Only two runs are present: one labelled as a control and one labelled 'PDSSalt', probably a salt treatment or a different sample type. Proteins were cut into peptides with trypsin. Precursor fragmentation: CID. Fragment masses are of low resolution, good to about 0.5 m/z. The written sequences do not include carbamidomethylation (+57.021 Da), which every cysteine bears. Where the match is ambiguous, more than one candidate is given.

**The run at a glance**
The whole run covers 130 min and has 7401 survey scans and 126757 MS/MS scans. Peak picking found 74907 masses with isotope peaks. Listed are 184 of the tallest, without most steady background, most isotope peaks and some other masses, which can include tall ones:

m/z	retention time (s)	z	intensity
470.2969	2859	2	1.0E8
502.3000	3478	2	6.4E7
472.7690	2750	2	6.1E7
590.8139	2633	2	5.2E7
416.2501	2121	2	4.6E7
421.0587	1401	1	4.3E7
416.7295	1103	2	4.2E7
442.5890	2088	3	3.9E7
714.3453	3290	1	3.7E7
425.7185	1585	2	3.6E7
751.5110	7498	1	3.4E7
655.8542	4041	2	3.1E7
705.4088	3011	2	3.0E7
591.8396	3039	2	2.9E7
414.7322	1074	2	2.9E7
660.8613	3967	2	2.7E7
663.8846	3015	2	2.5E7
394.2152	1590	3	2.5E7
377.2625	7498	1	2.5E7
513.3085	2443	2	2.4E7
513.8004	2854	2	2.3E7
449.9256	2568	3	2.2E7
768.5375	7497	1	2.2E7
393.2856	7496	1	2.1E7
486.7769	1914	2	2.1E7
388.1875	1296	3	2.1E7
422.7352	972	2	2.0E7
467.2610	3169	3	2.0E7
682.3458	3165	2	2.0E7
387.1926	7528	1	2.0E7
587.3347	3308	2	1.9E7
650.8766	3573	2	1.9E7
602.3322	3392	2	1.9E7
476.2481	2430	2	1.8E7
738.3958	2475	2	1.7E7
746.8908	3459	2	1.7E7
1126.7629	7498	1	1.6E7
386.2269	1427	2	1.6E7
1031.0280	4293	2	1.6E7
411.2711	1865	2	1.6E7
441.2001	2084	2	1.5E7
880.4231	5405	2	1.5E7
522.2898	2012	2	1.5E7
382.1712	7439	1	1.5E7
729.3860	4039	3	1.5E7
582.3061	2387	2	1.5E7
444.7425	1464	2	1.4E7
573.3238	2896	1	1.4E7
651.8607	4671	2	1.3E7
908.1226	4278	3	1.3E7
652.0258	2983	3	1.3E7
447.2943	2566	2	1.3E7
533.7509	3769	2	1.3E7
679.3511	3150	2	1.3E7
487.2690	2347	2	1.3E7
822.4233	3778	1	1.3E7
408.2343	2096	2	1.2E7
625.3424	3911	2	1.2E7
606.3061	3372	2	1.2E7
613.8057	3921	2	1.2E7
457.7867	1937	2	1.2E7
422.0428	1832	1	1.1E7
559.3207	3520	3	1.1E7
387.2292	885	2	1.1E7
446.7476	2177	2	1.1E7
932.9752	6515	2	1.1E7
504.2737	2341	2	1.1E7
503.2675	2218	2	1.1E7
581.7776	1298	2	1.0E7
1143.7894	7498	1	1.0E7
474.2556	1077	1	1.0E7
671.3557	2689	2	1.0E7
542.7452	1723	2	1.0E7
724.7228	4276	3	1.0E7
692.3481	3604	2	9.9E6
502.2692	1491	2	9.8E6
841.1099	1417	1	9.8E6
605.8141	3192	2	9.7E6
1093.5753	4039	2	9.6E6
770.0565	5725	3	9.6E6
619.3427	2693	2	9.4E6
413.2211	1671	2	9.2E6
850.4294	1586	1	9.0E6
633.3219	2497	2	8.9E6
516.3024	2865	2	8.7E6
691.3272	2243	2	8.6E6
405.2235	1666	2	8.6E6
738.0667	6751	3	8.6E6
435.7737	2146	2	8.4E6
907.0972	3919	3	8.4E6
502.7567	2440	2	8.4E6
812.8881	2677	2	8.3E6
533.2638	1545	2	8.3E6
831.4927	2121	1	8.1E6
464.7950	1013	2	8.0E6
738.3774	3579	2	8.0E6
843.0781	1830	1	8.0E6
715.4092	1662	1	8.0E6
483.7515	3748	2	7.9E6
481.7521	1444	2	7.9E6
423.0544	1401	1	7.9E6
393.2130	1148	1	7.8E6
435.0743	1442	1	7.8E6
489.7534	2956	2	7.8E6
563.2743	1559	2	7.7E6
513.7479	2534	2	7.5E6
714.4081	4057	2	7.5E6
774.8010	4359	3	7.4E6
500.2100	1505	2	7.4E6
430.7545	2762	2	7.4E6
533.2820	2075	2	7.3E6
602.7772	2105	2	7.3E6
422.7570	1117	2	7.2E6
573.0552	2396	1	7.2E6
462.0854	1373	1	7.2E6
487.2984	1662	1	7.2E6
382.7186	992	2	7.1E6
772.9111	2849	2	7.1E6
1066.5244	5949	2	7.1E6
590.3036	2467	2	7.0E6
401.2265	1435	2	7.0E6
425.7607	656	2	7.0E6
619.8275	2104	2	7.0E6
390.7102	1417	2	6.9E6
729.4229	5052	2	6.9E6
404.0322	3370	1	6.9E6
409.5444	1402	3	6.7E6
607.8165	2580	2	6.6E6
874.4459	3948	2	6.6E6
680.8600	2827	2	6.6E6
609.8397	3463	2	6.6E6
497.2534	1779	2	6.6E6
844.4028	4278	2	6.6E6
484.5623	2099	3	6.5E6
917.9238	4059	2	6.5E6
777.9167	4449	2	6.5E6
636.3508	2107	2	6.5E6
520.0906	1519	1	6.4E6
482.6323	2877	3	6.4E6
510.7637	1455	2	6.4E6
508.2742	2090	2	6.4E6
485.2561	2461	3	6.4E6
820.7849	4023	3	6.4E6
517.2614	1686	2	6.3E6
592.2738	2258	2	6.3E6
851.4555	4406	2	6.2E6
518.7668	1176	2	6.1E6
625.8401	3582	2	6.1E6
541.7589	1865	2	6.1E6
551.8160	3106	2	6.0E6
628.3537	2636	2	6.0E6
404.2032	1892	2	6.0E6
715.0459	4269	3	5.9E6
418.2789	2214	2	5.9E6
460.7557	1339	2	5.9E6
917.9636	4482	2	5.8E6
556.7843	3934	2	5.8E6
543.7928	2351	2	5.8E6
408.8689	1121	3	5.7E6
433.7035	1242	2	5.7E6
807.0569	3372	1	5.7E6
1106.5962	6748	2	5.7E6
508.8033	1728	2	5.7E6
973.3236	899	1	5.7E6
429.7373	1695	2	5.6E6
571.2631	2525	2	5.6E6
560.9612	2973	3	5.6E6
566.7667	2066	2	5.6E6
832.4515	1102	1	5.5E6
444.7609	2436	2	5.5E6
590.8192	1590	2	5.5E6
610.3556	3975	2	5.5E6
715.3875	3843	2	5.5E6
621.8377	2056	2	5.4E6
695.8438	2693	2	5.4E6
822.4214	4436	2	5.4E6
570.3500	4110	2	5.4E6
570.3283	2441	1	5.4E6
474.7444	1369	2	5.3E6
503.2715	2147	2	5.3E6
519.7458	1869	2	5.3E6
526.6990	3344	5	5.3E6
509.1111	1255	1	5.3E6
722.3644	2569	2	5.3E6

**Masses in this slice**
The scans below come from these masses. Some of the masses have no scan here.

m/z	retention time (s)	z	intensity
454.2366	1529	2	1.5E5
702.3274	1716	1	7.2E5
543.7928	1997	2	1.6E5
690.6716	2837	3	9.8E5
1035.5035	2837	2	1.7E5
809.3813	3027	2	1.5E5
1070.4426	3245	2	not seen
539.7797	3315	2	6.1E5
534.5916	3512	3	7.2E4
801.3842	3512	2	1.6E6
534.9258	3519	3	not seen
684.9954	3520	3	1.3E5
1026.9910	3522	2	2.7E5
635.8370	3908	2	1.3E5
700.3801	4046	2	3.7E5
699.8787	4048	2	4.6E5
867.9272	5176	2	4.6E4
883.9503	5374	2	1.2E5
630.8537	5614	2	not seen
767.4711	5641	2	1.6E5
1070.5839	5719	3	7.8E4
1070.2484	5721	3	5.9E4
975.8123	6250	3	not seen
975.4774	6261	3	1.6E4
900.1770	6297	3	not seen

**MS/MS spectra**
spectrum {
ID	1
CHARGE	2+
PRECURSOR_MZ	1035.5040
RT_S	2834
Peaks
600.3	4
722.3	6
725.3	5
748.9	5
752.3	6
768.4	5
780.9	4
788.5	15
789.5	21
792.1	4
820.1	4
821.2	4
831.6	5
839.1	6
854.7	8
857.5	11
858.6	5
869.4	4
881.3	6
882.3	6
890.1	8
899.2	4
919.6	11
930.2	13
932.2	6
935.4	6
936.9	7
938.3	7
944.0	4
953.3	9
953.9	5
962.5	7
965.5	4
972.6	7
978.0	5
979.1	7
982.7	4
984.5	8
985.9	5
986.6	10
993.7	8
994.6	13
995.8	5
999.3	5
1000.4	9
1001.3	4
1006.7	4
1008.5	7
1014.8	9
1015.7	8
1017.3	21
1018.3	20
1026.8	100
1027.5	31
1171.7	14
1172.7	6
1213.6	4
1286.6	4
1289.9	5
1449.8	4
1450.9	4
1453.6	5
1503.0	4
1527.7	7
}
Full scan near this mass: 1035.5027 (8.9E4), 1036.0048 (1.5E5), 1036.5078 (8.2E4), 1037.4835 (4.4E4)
Fragment annotation: 600.3 y5 | 857.5 y7 +KE | 972.6 y8 +D | 1171.7 y10 +AQ | 1286.6 y11 +D | 1449.8 y12 +Y | 854.7 y14++ +EE | 899.2 b7 | 1213.6 b10 +AQD | 881.3 b7-H2O | 882.3 b7-NH3 | 953.3 b8-NH3 | 1453.6 b12-NH3 | 1026.8 prec-H2O++ | 1027.5 prec-NH3++ | 858.6 y7 M+1 | 1172.7 y10 M+1
Interpretation: QYAEEYDAQDKELVQLK
Est. probability: 99%

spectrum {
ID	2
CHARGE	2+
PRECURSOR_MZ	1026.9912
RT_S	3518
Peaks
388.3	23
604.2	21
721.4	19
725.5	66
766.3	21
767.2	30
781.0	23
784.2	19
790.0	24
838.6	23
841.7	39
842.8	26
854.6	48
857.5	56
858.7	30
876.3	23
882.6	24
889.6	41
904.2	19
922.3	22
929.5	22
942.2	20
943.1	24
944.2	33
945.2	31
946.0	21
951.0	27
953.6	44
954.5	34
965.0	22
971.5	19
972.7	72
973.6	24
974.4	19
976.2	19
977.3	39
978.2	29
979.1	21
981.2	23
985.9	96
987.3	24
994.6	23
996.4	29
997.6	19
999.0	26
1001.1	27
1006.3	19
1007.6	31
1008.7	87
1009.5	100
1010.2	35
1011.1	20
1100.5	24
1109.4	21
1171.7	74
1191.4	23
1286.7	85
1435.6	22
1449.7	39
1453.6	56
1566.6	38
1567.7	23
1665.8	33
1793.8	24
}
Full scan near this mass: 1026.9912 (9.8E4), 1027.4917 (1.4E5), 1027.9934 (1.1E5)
Relative to scan 1, this peptide measures about 17.03 Da lighter. The peaks in common include that scan's y7, y8, y10, y11, y12 and y14++.
Fragment annotation: 388.3 y3 +QLK | 857.5 y7 | 972.7 y8 +D | 1100.5 y9 +Q | 1171.7 y10 +A | 1286.7 y11 +D | 1449.7 y12 +Y | 725.5 y12++ | 790.0 y13++ +E | 854.6 y14++ +E | 971.5 y16++ +YA | 604.2 b5 | 767.2 b6 +Y | 1453.6 b12 | 1566.6 b13 +L | 1665.8 b14 +V | 1793.8 b15 +Q | 781.0 y13-H2O++ | 1435.6 b12-H2O | 858.7 y7 M+1 | 973.6 y8 M+1 | 1567.7 b13 M+1
Interpretation: (-17.03)-QYAEEYDAQDKELVQLK
Est. probability: 99%

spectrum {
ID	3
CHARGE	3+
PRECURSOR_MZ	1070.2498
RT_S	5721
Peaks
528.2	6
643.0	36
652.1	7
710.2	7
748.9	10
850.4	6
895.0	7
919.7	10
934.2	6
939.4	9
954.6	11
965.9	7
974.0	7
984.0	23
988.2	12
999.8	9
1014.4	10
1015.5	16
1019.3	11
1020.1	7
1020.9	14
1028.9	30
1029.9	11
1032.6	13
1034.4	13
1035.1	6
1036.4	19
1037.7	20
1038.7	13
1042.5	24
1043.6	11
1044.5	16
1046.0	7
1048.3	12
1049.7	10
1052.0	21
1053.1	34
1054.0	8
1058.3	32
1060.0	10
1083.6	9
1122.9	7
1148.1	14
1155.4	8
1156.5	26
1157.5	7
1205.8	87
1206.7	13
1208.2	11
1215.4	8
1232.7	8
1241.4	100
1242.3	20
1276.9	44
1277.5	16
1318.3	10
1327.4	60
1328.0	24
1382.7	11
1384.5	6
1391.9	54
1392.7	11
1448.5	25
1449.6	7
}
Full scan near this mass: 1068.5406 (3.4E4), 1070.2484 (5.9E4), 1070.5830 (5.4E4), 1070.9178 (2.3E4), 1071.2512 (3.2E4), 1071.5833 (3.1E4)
Fragment annotation: 1156.5 y10 | 643.0 y11++ +K | 748.9 y13++ +LV | 919.7 y16++ +DIL | 984.0 y18++ +GA | 1048.3 y19++ +E | 1083.6 y20++ +A | 1148.1 y21++ +E | 1205.8 y22++ +D | 1241.4 y23++ +A | 1276.9 y24++ +A | 1327.4 y25++ +T | 1391.9 y26++ +E | 1448.5 y27++ +L | 965.9 y27+++ | 1042.5 y9-NH3 | 710.2 b7-H2O | 1015.5 a10 | 1157.5 y10 M+1
Interpretation: EALLETAADEAEGADILLVKPGLPYLDIIR
Est. probability: 70%
Also possible: EALIETAADEAEGADILLVKPGLPYLDIIR 25%
Mass alone cannot separate the I and L versions.

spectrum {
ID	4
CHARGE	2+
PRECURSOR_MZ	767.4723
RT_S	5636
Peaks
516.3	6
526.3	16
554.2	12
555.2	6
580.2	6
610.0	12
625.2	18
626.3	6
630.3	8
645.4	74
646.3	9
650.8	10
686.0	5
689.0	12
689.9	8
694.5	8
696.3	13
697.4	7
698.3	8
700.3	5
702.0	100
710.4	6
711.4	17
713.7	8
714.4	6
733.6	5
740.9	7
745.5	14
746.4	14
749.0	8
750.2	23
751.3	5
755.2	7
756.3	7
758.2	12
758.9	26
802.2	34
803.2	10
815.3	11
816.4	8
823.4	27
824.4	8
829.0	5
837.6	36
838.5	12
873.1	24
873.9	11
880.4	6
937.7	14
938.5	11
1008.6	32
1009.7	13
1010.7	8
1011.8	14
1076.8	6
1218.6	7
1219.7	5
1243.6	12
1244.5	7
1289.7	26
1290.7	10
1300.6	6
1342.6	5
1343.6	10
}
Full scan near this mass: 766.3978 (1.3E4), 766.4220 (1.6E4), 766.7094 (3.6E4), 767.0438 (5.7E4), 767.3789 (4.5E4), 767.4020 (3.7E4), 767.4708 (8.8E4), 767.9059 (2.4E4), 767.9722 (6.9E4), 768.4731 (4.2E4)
Fragment annotation: 526.3 y5 | 711.4 y7 +GQ | 938.5 y10 +GGI | 710.4 b9 | 823.4 b10 +I | 880.4 b11 +G | 1008.6 b12 +Q | 1218.6 b14 +PL | 1289.7 b15 +A | 1219.7 b14 M+1 | 1290.7 b15 M+1
Interpretation: VAILGAAGGIGQPLALL
Est. probability: 99%

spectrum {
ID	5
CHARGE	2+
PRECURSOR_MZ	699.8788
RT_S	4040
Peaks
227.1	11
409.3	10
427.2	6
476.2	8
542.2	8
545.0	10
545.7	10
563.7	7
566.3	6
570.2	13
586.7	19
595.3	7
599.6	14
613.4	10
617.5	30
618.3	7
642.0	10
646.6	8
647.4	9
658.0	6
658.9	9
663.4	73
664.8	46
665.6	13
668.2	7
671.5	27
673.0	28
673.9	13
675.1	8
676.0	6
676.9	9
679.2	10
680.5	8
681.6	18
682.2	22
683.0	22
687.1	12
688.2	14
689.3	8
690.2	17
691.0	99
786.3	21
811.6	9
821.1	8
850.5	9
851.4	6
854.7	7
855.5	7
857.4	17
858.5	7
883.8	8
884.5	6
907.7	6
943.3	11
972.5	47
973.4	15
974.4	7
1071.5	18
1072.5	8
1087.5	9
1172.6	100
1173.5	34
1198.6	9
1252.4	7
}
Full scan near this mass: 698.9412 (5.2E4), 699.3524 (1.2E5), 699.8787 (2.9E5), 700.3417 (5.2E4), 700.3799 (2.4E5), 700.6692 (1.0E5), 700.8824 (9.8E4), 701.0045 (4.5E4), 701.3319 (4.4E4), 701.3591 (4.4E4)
Fragment annotation: 570.2 y4 | 786.3 y6 +SE | 857.4 y7 +A | 972.5 y8 +D | 1071.5 y9 +V | 1172.6 y10 +T | 586.7 y10++ | 227.1 b2 +II | 427.2 b4 +TV | 542.2 b5 +D | 613.4 b6 +A | 409.3 b4-H2O | 595.3 b6-H2O | 1087.5 b10-H2O | 682.2 y5-NH3 or b7-H2O | 691.0 prec-H2O++ | 858.5 y7 M+1 | 973.4 y8 M+1 | 1072.5 y9 M+1 | 1173.5 y10 M+1
Interpretation: IITVDASEYIFK
Est. probability: 50%
Also possible: LITVDASEYIFK 50%
Mass alone cannot separate the I and L versions.

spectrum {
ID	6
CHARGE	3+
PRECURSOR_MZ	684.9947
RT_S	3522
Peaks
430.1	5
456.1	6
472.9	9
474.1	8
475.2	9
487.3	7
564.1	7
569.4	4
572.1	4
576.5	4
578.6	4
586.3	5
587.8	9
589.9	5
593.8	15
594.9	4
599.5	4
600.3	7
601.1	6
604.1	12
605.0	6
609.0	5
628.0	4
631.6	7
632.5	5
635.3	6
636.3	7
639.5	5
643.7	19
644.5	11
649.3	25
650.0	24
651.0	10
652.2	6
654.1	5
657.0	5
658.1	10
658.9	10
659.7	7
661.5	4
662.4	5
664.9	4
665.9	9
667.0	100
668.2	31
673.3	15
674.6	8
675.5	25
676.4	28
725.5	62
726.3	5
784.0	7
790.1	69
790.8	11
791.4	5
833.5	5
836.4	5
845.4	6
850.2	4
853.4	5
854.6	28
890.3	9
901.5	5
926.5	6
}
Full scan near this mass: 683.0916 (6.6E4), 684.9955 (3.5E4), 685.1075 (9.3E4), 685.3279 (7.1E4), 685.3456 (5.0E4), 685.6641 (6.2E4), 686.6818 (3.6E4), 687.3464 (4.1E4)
Same neutral mass as scan 2, at another charge and at about the same time. The peaks in common include scan 2's b5, y12++, y13++ and y14++.
Fragment annotation: 487.3 y4 | 643.7 y11++ | 725.5 y12++ +Y | 790.1 y13++ +E | 854.6 y14++ +E | 890.3 y15++ +A | 593.8 y15+++ | 475.2 b4 | 604.1 b5 +E
Interpretation: (-17.03)-QYAEEYDAQDKELVQLK
Est. probability: 95%

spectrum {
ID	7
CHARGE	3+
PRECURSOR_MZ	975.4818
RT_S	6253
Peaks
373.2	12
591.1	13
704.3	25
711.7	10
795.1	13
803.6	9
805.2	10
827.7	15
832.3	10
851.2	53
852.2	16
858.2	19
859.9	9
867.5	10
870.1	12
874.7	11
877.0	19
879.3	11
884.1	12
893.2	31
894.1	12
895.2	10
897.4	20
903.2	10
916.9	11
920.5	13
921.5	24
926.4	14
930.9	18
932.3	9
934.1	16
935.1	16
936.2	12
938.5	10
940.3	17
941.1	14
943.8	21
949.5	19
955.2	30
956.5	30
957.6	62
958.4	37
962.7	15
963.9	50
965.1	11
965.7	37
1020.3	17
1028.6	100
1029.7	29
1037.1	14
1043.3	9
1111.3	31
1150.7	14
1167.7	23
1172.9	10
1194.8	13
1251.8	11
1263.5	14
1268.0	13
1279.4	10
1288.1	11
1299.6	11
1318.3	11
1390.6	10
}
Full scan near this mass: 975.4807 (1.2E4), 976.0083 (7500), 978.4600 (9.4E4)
Fragment annotation: 591.1 y5 | 704.3 y6 +I | 851.2 y7 +F | 870.1 y16++ | 1390.6 b14 | 1111.3 b22++ | 1167.7 b23++ +I | 1318.3 b26++ +DDA | 867.5 b8-NH3 | 1028.6 b10 or b21-H2O++ | 852.2 y7 M+1
Interpretation: QLQSLQEGGSASGFVAEVATLFIDDADR
Est. probability: 90%

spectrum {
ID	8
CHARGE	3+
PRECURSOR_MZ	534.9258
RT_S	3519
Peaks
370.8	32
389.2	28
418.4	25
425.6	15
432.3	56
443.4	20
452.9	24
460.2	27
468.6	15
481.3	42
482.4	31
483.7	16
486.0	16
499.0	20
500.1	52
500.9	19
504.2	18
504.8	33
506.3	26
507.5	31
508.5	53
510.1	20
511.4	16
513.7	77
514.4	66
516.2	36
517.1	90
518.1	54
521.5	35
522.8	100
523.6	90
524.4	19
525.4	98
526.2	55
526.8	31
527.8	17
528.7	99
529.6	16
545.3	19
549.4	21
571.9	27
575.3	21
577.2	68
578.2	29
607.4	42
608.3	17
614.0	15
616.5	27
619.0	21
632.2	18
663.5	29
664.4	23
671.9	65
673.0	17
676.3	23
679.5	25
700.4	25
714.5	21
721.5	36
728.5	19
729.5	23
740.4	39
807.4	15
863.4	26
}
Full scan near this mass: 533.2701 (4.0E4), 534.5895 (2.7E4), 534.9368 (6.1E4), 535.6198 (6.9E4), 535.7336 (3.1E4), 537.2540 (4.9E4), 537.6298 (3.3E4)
Fragment annotation: 389.2 y3 +ITR | 460.2 y4 +A | 575.3 y5 +D | 676.3 y6 +T | 807.4 y7 +M | 486.0 y8++ +Y | 616.5 y10++ +NF | 632.2 b6 | 514.4 b9++ +YMT | 571.9 b10++ +D | 607.4 b11++ +A | 714.5 b13++ +IT | 528.7 prec-H2O+++
Interpretation: AAVENFYMTDAITR picked at isotope +1
Est. probability: 99%

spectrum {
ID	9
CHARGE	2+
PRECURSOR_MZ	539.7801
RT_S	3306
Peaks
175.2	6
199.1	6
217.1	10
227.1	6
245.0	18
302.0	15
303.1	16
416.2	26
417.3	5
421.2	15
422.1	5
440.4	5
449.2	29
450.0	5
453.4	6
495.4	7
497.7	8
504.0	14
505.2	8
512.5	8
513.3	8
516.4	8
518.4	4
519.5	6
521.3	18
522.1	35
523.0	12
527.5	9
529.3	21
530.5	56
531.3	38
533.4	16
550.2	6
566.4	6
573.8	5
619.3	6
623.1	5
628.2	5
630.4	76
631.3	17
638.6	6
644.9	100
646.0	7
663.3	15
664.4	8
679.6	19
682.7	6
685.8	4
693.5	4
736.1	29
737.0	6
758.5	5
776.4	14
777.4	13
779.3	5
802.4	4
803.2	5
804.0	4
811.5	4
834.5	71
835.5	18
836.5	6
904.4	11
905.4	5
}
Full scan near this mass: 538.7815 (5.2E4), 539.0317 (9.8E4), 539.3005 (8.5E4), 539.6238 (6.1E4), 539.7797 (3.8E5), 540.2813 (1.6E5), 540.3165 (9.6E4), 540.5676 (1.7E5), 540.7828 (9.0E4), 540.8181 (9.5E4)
Fragment annotation: 175.2 y1 +R | 303.1 y2 +Q | 416.2 y3 +L | 529.3 y4 +L | 630.4 y5 +T | 777.4 y6 +F | 834.5 y7 +G | 245.0 b2 +DE | 302.0 b3 +G | 449.2 b4 +F | 550.2 b5 +T | 663.3 b6 +L | 776.4 b7 +L | 904.4 b8 +Q | 227.1 b2-H2O | 217.1 a2 | 421.2 a4 | 530.5 prec-H2O++ | 417.3 y3 M+1 | 450.0 b4 M+1 | 631.3 y5 M+1 | 664.4 b6 M+1 | 835.5 y7 M+1 | 905.4 b8 M+1
Interpretation: DEGFTLLQR
Est. probability: 99%

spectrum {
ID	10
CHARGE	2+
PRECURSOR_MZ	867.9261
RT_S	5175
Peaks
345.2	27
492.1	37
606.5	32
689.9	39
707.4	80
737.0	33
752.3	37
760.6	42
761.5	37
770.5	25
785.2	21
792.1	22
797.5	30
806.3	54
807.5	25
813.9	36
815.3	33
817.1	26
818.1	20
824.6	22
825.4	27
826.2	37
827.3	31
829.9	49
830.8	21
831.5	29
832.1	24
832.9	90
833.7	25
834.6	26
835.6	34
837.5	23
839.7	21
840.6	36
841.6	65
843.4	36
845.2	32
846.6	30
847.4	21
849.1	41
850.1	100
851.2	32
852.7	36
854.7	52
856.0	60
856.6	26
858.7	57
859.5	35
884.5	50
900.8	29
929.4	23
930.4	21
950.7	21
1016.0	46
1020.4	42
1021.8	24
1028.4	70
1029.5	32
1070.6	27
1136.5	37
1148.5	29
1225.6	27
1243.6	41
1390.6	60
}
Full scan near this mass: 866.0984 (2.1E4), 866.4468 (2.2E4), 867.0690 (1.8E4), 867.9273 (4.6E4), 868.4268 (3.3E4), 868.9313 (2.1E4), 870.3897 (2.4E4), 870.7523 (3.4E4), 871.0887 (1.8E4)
Fragment annotation: 345.2 y3 +PTK | 492.1 y4 +F | 606.5 y5 +N | 707.4 y6 +T | 806.3 y7 +V | 1020.4 y9 +DV | 1148.5 y10 +Q | 929.4 b7 | 1028.4 b8 +V | 1243.6 b10 +TN | 1390.6 b11 +F | 1225.6 b10-H2O | 858.7 prec-H2O++ | 1029.5 b8 M+1
Interpretation: DVWWQDVVTNFPTK
Est. probability: 99%

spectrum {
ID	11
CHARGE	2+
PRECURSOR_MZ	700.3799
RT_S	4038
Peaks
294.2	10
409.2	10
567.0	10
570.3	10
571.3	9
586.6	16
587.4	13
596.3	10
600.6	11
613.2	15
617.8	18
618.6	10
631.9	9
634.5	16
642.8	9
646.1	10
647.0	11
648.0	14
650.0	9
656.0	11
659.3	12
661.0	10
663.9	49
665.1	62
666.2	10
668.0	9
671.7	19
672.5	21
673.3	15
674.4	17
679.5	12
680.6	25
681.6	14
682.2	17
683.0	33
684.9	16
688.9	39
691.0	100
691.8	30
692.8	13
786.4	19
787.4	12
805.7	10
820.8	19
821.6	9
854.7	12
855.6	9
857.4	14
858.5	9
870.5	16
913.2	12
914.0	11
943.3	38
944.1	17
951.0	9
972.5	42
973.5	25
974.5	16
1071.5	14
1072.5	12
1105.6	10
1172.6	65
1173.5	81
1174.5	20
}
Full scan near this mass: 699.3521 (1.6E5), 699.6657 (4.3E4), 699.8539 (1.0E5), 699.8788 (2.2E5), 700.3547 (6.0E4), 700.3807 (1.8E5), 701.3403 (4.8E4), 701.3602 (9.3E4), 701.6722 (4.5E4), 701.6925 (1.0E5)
Fragment annotation: 294.2 y2 +FK | 570.3 y4 +YI | 786.4 y6 +SE | 857.4 y7 +A | 972.5 y8 +D | 1071.5 y9 +V | 1172.6 y10 +T | 613.2 b6 | 1105.6 b10 | 409.2 b4-H2O | 682.2 y5-NH3 or b7-H2O | 691.0 prec-H2O++ | 787.4 y6 M+1 | 858.5 y7 M+1 | 973.5 y8 M+1
Interpretation: IITVDASEYIFK picked at isotope +1
Est. probability: 65%
Also possible: LITVDASEYIFK picked at isotope +1 30%
Mass alone cannot separate the I and L versions.

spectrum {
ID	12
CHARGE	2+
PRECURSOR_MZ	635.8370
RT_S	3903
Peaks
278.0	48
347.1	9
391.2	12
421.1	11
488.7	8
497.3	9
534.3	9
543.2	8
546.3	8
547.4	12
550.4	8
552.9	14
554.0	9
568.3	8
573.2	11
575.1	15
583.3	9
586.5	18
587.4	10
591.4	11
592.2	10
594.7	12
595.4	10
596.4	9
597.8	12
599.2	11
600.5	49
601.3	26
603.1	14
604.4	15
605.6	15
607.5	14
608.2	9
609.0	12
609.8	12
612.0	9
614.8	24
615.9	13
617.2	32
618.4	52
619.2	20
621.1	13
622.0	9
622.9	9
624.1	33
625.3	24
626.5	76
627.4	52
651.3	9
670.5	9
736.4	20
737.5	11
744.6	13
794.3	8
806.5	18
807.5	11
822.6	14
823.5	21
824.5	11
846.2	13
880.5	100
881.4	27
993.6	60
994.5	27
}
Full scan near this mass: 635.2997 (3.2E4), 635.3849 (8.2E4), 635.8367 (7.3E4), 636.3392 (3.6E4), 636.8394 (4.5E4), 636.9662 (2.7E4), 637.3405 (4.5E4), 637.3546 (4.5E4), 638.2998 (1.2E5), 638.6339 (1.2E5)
Fragment annotation: 347.1 y3 +LSK | 736.4 y6 +FEL | 823.5 y7 +S | 880.5 y8 +G | 993.6 y9 +I | 497.3 y9++ | 278.0 b2 +YN | 391.2 b3 +I | 806.5 y7-NH3 | 794.3 b7-NH3 | 626.5 prec-H2O++ | 737.5 y6 M+1 | 807.5 y7-NH3 M+1 | 824.5 y7 M+1 | 881.4 y8 M+1 | 994.5 y9 M+1
Interpretation: YNIGSFELLSK
Est. probability: 99%

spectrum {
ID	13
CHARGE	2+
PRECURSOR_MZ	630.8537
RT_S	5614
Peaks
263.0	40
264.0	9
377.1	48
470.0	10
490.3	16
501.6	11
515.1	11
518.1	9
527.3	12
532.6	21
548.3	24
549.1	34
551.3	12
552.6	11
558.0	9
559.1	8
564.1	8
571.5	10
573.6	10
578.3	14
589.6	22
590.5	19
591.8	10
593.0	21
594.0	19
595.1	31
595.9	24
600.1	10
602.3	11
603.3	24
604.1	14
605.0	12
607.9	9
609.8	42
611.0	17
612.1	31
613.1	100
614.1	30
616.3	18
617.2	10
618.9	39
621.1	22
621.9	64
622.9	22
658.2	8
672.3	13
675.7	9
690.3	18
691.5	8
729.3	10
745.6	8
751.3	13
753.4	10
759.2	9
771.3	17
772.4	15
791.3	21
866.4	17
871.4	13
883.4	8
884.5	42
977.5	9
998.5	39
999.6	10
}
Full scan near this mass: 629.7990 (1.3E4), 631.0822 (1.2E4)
Fragment annotation: 263.0 y2 +PF | 377.1 y3 +N | 490.3 y4 +I | 690.3 y6 +TV | 791.3 y7 +T | 977.5 y8 +W | 470.0 b4 | 672.3 b6 +TT | 771.3 b7 +V | 884.5 b8 +I | 998.5 b9 +N | 753.4 b7-H2O | 866.4 b8-H2O | 621.9 prec-H2O++ | 691.5 y6 M+1 | 999.6 b9 M+1
Interpretation: VALWTTVINPF
Est. probability: 99%

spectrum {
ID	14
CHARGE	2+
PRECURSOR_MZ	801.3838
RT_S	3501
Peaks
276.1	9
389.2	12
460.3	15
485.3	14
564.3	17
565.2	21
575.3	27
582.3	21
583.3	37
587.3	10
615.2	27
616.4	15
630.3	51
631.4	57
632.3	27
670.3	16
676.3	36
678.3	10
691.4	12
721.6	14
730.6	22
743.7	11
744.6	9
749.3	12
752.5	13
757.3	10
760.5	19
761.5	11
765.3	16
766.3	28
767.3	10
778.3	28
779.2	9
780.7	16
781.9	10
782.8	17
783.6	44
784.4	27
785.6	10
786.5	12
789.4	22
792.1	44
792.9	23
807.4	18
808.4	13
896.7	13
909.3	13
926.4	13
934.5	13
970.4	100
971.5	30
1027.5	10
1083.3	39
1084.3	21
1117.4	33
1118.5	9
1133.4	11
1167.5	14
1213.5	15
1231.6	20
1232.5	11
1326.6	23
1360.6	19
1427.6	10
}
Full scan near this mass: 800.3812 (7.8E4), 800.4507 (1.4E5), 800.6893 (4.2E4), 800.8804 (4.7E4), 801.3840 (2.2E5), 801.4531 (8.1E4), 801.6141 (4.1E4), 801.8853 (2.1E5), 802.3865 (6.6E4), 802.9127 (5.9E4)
Fragment annotation: 276.1 y2 +TR | 389.2 y3 +I | 460.3 y4 +A | 575.3 y5 +D | 676.3 y6 +T | 807.4 y7 +M | 970.4 y8 +Y | 1117.4 y9 +F | 1231.6 y10 +N | 1360.6 y11 +E | 730.6 y12++ +V | 485.3 b5 | 632.3 b6 +F | 926.4 b8 +YM | 1027.5 b9 +T | 1213.5 b11 +DA | 1326.6 b12 +I | 1427.6 b13 +T | 789.4 y7-H2O | 615.2 b6-NH3 | 778.3 b7-NH3 | 909.3 b8-NH3 | 792.1 prec-H2O++ | 779.2 b7-NH3 M+1 | 971.5 y8 M+1 | 1118.5 y9 M+1 | 1232.5 y10 M+1
Interpretation: AAVENFYMTDAITR
Est. probability: 99%

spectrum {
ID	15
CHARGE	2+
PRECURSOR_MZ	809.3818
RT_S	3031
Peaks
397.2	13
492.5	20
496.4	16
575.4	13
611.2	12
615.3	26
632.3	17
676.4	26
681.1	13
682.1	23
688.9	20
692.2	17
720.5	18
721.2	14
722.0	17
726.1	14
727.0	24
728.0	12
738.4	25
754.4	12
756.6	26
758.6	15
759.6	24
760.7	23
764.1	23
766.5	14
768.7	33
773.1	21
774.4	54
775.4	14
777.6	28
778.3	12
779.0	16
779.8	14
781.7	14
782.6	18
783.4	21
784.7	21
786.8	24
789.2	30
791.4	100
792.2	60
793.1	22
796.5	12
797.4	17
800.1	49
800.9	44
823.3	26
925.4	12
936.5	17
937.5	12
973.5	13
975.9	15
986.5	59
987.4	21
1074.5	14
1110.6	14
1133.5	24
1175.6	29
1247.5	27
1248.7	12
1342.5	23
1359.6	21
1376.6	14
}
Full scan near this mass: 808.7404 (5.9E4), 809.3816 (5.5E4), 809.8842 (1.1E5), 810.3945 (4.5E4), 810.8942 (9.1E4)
Against scan 14, this peptide measures about 16.00 Da heavier. Recurring here: that scan's b6 and y6. Moved by the same mass: that scan's b12 to 1342.5, y7 to 823.3, y8 to 986.5, y9 to 1133.5, y10 to 1247.5.
Fragment annotation: 676.4 y6 | 823.3 y7 +M(+15.99) | 986.5 y8 +Y | 1133.5 y9 +F | 1247.5 y10 +N | 1376.6 y11 +E | 688.9 y11++ | 738.4 y12++ +V | 774.4 y13++ +A | 632.3 b6 | 1342.5 b12 | 925.4 b8-NH3 | 800.1 prec-H2O++ | 987.4 y8 M+1 | 1248.7 y10 M+1
Interpretation: AAVENFYM(+15.99)TDAITR
Est. probability: 99%

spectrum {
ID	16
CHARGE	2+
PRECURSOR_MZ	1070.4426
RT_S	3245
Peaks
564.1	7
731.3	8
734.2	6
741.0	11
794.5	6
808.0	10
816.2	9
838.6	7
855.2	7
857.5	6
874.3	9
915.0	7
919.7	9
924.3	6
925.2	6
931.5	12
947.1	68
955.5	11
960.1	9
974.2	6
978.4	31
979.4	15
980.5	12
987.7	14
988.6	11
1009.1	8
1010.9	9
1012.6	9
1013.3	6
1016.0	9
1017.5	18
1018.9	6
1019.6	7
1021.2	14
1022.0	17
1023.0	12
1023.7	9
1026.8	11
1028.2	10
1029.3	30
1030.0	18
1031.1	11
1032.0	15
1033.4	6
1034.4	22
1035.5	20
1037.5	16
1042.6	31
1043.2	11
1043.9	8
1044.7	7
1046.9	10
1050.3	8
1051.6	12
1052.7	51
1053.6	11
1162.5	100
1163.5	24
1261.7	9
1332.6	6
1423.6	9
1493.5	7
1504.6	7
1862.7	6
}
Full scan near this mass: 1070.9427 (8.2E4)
Fragment annotation: 564.1 y4 | 1162.5 y10 | 1261.7 y11 +V | 1332.6 y12 +A | 947.1 y17++ | 978.4 b9 | 931.5 b17++ | 979.4 b9 M+1 | 1163.5 y10 M+1
Interpretation: CSPGMDCAVPEGDSLREPY
Est. probability: 85%

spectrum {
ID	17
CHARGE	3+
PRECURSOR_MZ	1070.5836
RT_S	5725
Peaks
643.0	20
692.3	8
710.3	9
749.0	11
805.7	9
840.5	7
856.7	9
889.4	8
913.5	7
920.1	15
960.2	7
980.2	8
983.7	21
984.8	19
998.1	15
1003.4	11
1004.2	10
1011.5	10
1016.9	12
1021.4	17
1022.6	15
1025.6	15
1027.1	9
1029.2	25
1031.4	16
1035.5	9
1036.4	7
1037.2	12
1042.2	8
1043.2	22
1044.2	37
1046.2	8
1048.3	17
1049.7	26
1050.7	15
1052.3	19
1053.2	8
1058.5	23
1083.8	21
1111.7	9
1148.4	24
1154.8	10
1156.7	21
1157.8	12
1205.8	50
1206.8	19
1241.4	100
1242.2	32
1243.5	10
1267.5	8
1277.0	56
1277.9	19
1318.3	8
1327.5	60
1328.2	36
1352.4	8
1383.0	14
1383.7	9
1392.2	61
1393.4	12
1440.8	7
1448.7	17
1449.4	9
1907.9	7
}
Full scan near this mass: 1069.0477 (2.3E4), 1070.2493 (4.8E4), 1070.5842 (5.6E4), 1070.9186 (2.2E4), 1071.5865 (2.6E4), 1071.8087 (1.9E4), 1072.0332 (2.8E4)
Fragment annotation: 889.4 y7 | 1156.7 y10 +PGL | 643.0 y11++ +K | 1383.7 y12 +V | 749.0 y13++ +L | 805.7 y14++ +L | 920.1 y16++ +DI | 983.7 y18++ +GA | 1048.3 y19++ +E | 1083.8 y20++ +A | 1148.4 y21++ +E | 1205.8 y22++ +D | 1241.4 y23++ +A | 1277.0 y24++ +A | 1327.5 y25++ +T | 1392.2 y26++ +E | 1448.7 y27++ +L | 1243.5 b12 | 913.5 b18++ | 1027.1 b20++ +VK | 1318.3 y25-H2O++ | 710.3 b7-H2O | 1025.6 b10-H2O | 1157.8 y10 M+1
Interpretation: EALLETAADEAEGADILLVKPGLPYLDIIR picked at isotope +1
Est. probability: 50%
Also possible: EALIETAADEAEGADILLVKPGLPYLDIIR picked at isotope +1 50%
Mass alone cannot separate the I and L versions.

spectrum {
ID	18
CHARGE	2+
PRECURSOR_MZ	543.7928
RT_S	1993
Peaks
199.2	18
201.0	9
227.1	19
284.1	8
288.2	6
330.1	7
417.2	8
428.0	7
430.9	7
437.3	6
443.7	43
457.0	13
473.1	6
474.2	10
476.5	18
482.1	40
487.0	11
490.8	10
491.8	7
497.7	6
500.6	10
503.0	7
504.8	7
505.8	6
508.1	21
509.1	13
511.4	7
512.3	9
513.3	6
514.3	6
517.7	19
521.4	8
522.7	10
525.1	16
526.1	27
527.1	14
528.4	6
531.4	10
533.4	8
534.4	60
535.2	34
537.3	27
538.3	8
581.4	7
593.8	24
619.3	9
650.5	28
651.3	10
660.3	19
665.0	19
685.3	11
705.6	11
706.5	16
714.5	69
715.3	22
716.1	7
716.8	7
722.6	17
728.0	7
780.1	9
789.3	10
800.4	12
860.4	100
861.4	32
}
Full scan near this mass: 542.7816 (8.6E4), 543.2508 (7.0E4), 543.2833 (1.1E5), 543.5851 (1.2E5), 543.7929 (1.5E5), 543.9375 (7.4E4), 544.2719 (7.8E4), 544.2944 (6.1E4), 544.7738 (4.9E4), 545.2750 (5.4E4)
Fragment annotation: 288.2 y2 +LR | 417.2 y3 +E | 660.3 y5 +NE | 789.3 y6 +E | 860.4 y7 +A | 430.9 y7++ | 227.1 b2 +LI | 528.4 y4-H2O | 199.2 a2 | 534.4 prec-H2O++ | 861.4 y7 M+1
Interpretation: LIAENEELR
Est. probability: 85%

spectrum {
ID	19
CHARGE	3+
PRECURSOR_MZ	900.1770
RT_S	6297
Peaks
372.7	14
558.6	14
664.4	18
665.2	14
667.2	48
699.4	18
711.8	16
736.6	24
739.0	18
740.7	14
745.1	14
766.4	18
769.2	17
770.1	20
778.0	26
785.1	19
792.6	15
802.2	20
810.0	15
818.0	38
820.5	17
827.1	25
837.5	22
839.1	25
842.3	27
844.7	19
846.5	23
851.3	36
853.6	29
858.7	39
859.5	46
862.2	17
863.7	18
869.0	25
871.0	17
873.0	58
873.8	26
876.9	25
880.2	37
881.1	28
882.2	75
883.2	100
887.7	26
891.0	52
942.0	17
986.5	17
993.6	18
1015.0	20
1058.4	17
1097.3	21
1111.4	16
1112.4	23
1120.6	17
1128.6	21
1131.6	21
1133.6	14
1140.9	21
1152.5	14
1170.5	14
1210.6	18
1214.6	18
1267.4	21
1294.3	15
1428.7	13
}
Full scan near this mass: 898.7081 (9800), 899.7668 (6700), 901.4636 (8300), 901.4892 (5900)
Fragment annotation: nothing assigned
Interpretation: none found

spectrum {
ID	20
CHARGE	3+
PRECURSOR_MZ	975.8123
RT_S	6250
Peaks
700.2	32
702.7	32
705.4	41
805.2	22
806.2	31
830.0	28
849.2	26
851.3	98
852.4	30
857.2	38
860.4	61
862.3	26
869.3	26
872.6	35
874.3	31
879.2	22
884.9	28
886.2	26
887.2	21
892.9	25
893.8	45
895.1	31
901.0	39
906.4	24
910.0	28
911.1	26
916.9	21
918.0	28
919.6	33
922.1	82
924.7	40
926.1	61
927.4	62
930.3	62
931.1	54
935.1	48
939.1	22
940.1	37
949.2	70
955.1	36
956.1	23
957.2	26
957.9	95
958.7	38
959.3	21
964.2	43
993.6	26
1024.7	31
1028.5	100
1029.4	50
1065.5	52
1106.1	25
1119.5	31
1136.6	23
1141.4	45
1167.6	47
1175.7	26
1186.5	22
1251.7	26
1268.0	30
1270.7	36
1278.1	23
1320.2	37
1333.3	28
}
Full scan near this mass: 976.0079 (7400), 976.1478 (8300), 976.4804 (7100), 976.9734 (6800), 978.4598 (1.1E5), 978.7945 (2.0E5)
Fragment annotation: 851.3 y7 | 964.2 y8 +L | 1065.5 y9 +T | 1136.6 y10 +A | 949.2 y18++ | 1278.1 y25++ | 1028.5 b10 | 1186.5 b12 +AS | 895.1 b18++ | 930.3 b19++ +A | 1167.6 b23++ | 1333.3 y26-H2O++ | 886.2 b18-H2O++ | 852.4 y7 M+1 | 1029.4 b10 M+1
Interpretation: QLQSLQEGGSASGFVAEVATLFIDDADR picked at isotope +1
Est. probability: 90%

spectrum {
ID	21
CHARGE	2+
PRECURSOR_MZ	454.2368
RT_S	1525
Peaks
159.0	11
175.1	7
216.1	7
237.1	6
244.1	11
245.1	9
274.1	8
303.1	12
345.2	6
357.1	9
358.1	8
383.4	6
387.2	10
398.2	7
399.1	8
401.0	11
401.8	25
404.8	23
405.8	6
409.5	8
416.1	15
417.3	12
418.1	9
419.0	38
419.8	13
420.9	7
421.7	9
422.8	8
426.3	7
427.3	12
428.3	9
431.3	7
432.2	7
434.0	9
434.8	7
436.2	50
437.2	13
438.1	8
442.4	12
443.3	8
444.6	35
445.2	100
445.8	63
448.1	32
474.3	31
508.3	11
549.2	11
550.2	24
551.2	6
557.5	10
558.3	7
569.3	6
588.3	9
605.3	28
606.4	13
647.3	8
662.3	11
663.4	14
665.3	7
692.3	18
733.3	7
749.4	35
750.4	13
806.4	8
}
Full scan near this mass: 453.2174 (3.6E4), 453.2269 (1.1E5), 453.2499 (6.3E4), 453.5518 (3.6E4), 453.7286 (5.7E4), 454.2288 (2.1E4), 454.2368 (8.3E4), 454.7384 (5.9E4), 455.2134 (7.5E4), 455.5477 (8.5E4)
Fragment annotation: 175.1 y1 +R | 274.1 y2 +V | 387.2 y3 +I | 474.3 y4 +S | 605.3 y5 +M | 692.3 y6 +S | 749.4 y7 +G | 806.4 y8 +G | 159.0 b2 +TG | 216.1 b3 +G | 303.1 b4 +S | 434.0 b5 +M | 733.3 b8 +SIV | 588.3 y5-NH3 | 416.1 b5-H2O | 445.2 prec-H2O++ | 606.4 y5 M+1 | 750.4 y7 M+1
Interpretation: TGGSMSIVR
Est. probability: 99%

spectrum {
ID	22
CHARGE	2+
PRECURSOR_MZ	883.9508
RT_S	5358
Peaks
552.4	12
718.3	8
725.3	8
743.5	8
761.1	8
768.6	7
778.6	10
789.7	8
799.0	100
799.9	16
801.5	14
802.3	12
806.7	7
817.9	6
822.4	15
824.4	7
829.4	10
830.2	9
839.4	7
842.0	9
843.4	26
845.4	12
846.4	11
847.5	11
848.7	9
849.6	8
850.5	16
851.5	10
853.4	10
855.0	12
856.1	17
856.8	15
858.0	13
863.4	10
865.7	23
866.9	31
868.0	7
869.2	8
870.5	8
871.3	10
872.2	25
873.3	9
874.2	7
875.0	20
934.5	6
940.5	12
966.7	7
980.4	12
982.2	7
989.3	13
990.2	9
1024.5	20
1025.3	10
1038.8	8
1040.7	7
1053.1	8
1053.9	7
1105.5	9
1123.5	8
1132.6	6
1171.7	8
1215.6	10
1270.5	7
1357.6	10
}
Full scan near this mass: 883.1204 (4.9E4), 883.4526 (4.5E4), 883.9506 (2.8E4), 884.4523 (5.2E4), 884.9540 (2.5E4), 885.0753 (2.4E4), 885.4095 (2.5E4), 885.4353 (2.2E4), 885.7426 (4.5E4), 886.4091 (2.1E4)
Fragment annotation: 552.4 y4 | 1024.5 y8 | 1123.5 y9 +V | 1270.5 y10 +F | 1357.6 y11 +S | 799.0 y14++ +PAA | 743.5 b8 | 872.2 b9 +E | 1215.6 b12 +DVE | 1105.5 y9-H2O | 725.3 b8-H2O | 875.0 prec-H2O++ | 873.3 b9 M+1 | 1025.3 y8 M+1
Interpretation: GIPAASFVEDVETYLR
Est. probability: 99%

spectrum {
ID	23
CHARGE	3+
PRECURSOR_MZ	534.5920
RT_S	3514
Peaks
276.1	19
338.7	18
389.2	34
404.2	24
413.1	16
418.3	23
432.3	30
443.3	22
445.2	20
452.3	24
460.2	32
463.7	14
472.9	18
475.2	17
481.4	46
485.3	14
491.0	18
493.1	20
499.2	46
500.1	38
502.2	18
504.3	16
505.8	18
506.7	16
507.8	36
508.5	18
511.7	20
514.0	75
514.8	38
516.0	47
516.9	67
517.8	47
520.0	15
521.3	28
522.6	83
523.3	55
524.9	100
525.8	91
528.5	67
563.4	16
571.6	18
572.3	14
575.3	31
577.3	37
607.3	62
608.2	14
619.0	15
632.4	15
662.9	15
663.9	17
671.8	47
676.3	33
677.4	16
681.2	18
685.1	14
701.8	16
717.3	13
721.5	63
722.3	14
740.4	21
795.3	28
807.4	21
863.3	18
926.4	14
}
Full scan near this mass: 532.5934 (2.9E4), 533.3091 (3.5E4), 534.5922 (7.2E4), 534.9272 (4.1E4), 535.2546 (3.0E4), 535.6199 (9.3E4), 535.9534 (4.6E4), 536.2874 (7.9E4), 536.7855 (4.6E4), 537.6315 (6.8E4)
The same neutral mass as scan 14, in a different charge state and at about the same time. Recurring here: that scan's b6, b8, y2, y3, y4, y5, y6 and y7.
Fragment annotation: 276.1 y2 +TR | 389.2 y3 +I | 460.2 y4 +A | 575.3 y5 +D | 676.3 y6 +T | 338.7 y6++ | 807.4 y7 +M | 404.2 y7++ | 632.4 b6 | 795.3 b7 +Y | 926.4 b8 +M | 463.7 b8++ | 607.3 b11++ +TDA | 663.9 b12++ +I | 677.4 y6 M+1
Interpretation: AAVENFYMTDAITR
Est. probability: 99%

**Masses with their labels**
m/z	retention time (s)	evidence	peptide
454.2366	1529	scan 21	TGGSMSIVR
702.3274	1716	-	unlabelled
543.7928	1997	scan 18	LIAENEELR
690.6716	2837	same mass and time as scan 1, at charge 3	QYAEEYDAQDKELVQLK
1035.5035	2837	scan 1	QYAEEYDAQDKELVQLK
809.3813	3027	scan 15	AAVENFYM(+15.99)TDAITR
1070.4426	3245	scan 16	CSPGMDCAVPEGDSLREPY
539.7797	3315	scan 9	DEGFTLLQR
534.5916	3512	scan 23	AAVENFYMTDAITR
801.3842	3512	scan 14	AAVENFYMTDAITR
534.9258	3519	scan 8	AAVENFYMTDAITR picked at isotope +1
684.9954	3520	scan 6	(-17.03)-QYAEEYDAQDKELVQLK
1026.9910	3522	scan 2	(-17.03)-QYAEEYDAQDKELVQLK
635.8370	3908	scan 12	YNIGSFELLSK
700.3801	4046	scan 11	IITVDASEYIFK picked at isotope +1 (I or L uncertain)
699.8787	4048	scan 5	IITVDASEYIFK (I or L uncertain)
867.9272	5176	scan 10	DVWWQDVVTNFPTK
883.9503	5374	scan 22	GIPAASFVEDVETYLR
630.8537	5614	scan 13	VALWTTVINPF
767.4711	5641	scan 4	VAILGAAGGIGQPLALL
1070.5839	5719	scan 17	EALLETAADEAEGADILLVKPGLPYLDIIR picked at isotope +1 (I or L uncertain)
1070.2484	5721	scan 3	EALLETAADEAEGADILLVKPGLPYLDIIR (I or L uncertain)
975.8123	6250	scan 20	QLQSLQEGGSASGFVAEVATLFIDDADR picked at isotope +1
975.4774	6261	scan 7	QLQSLQEGGSASGFVAEVATLFIDDADR
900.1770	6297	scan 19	unlabelled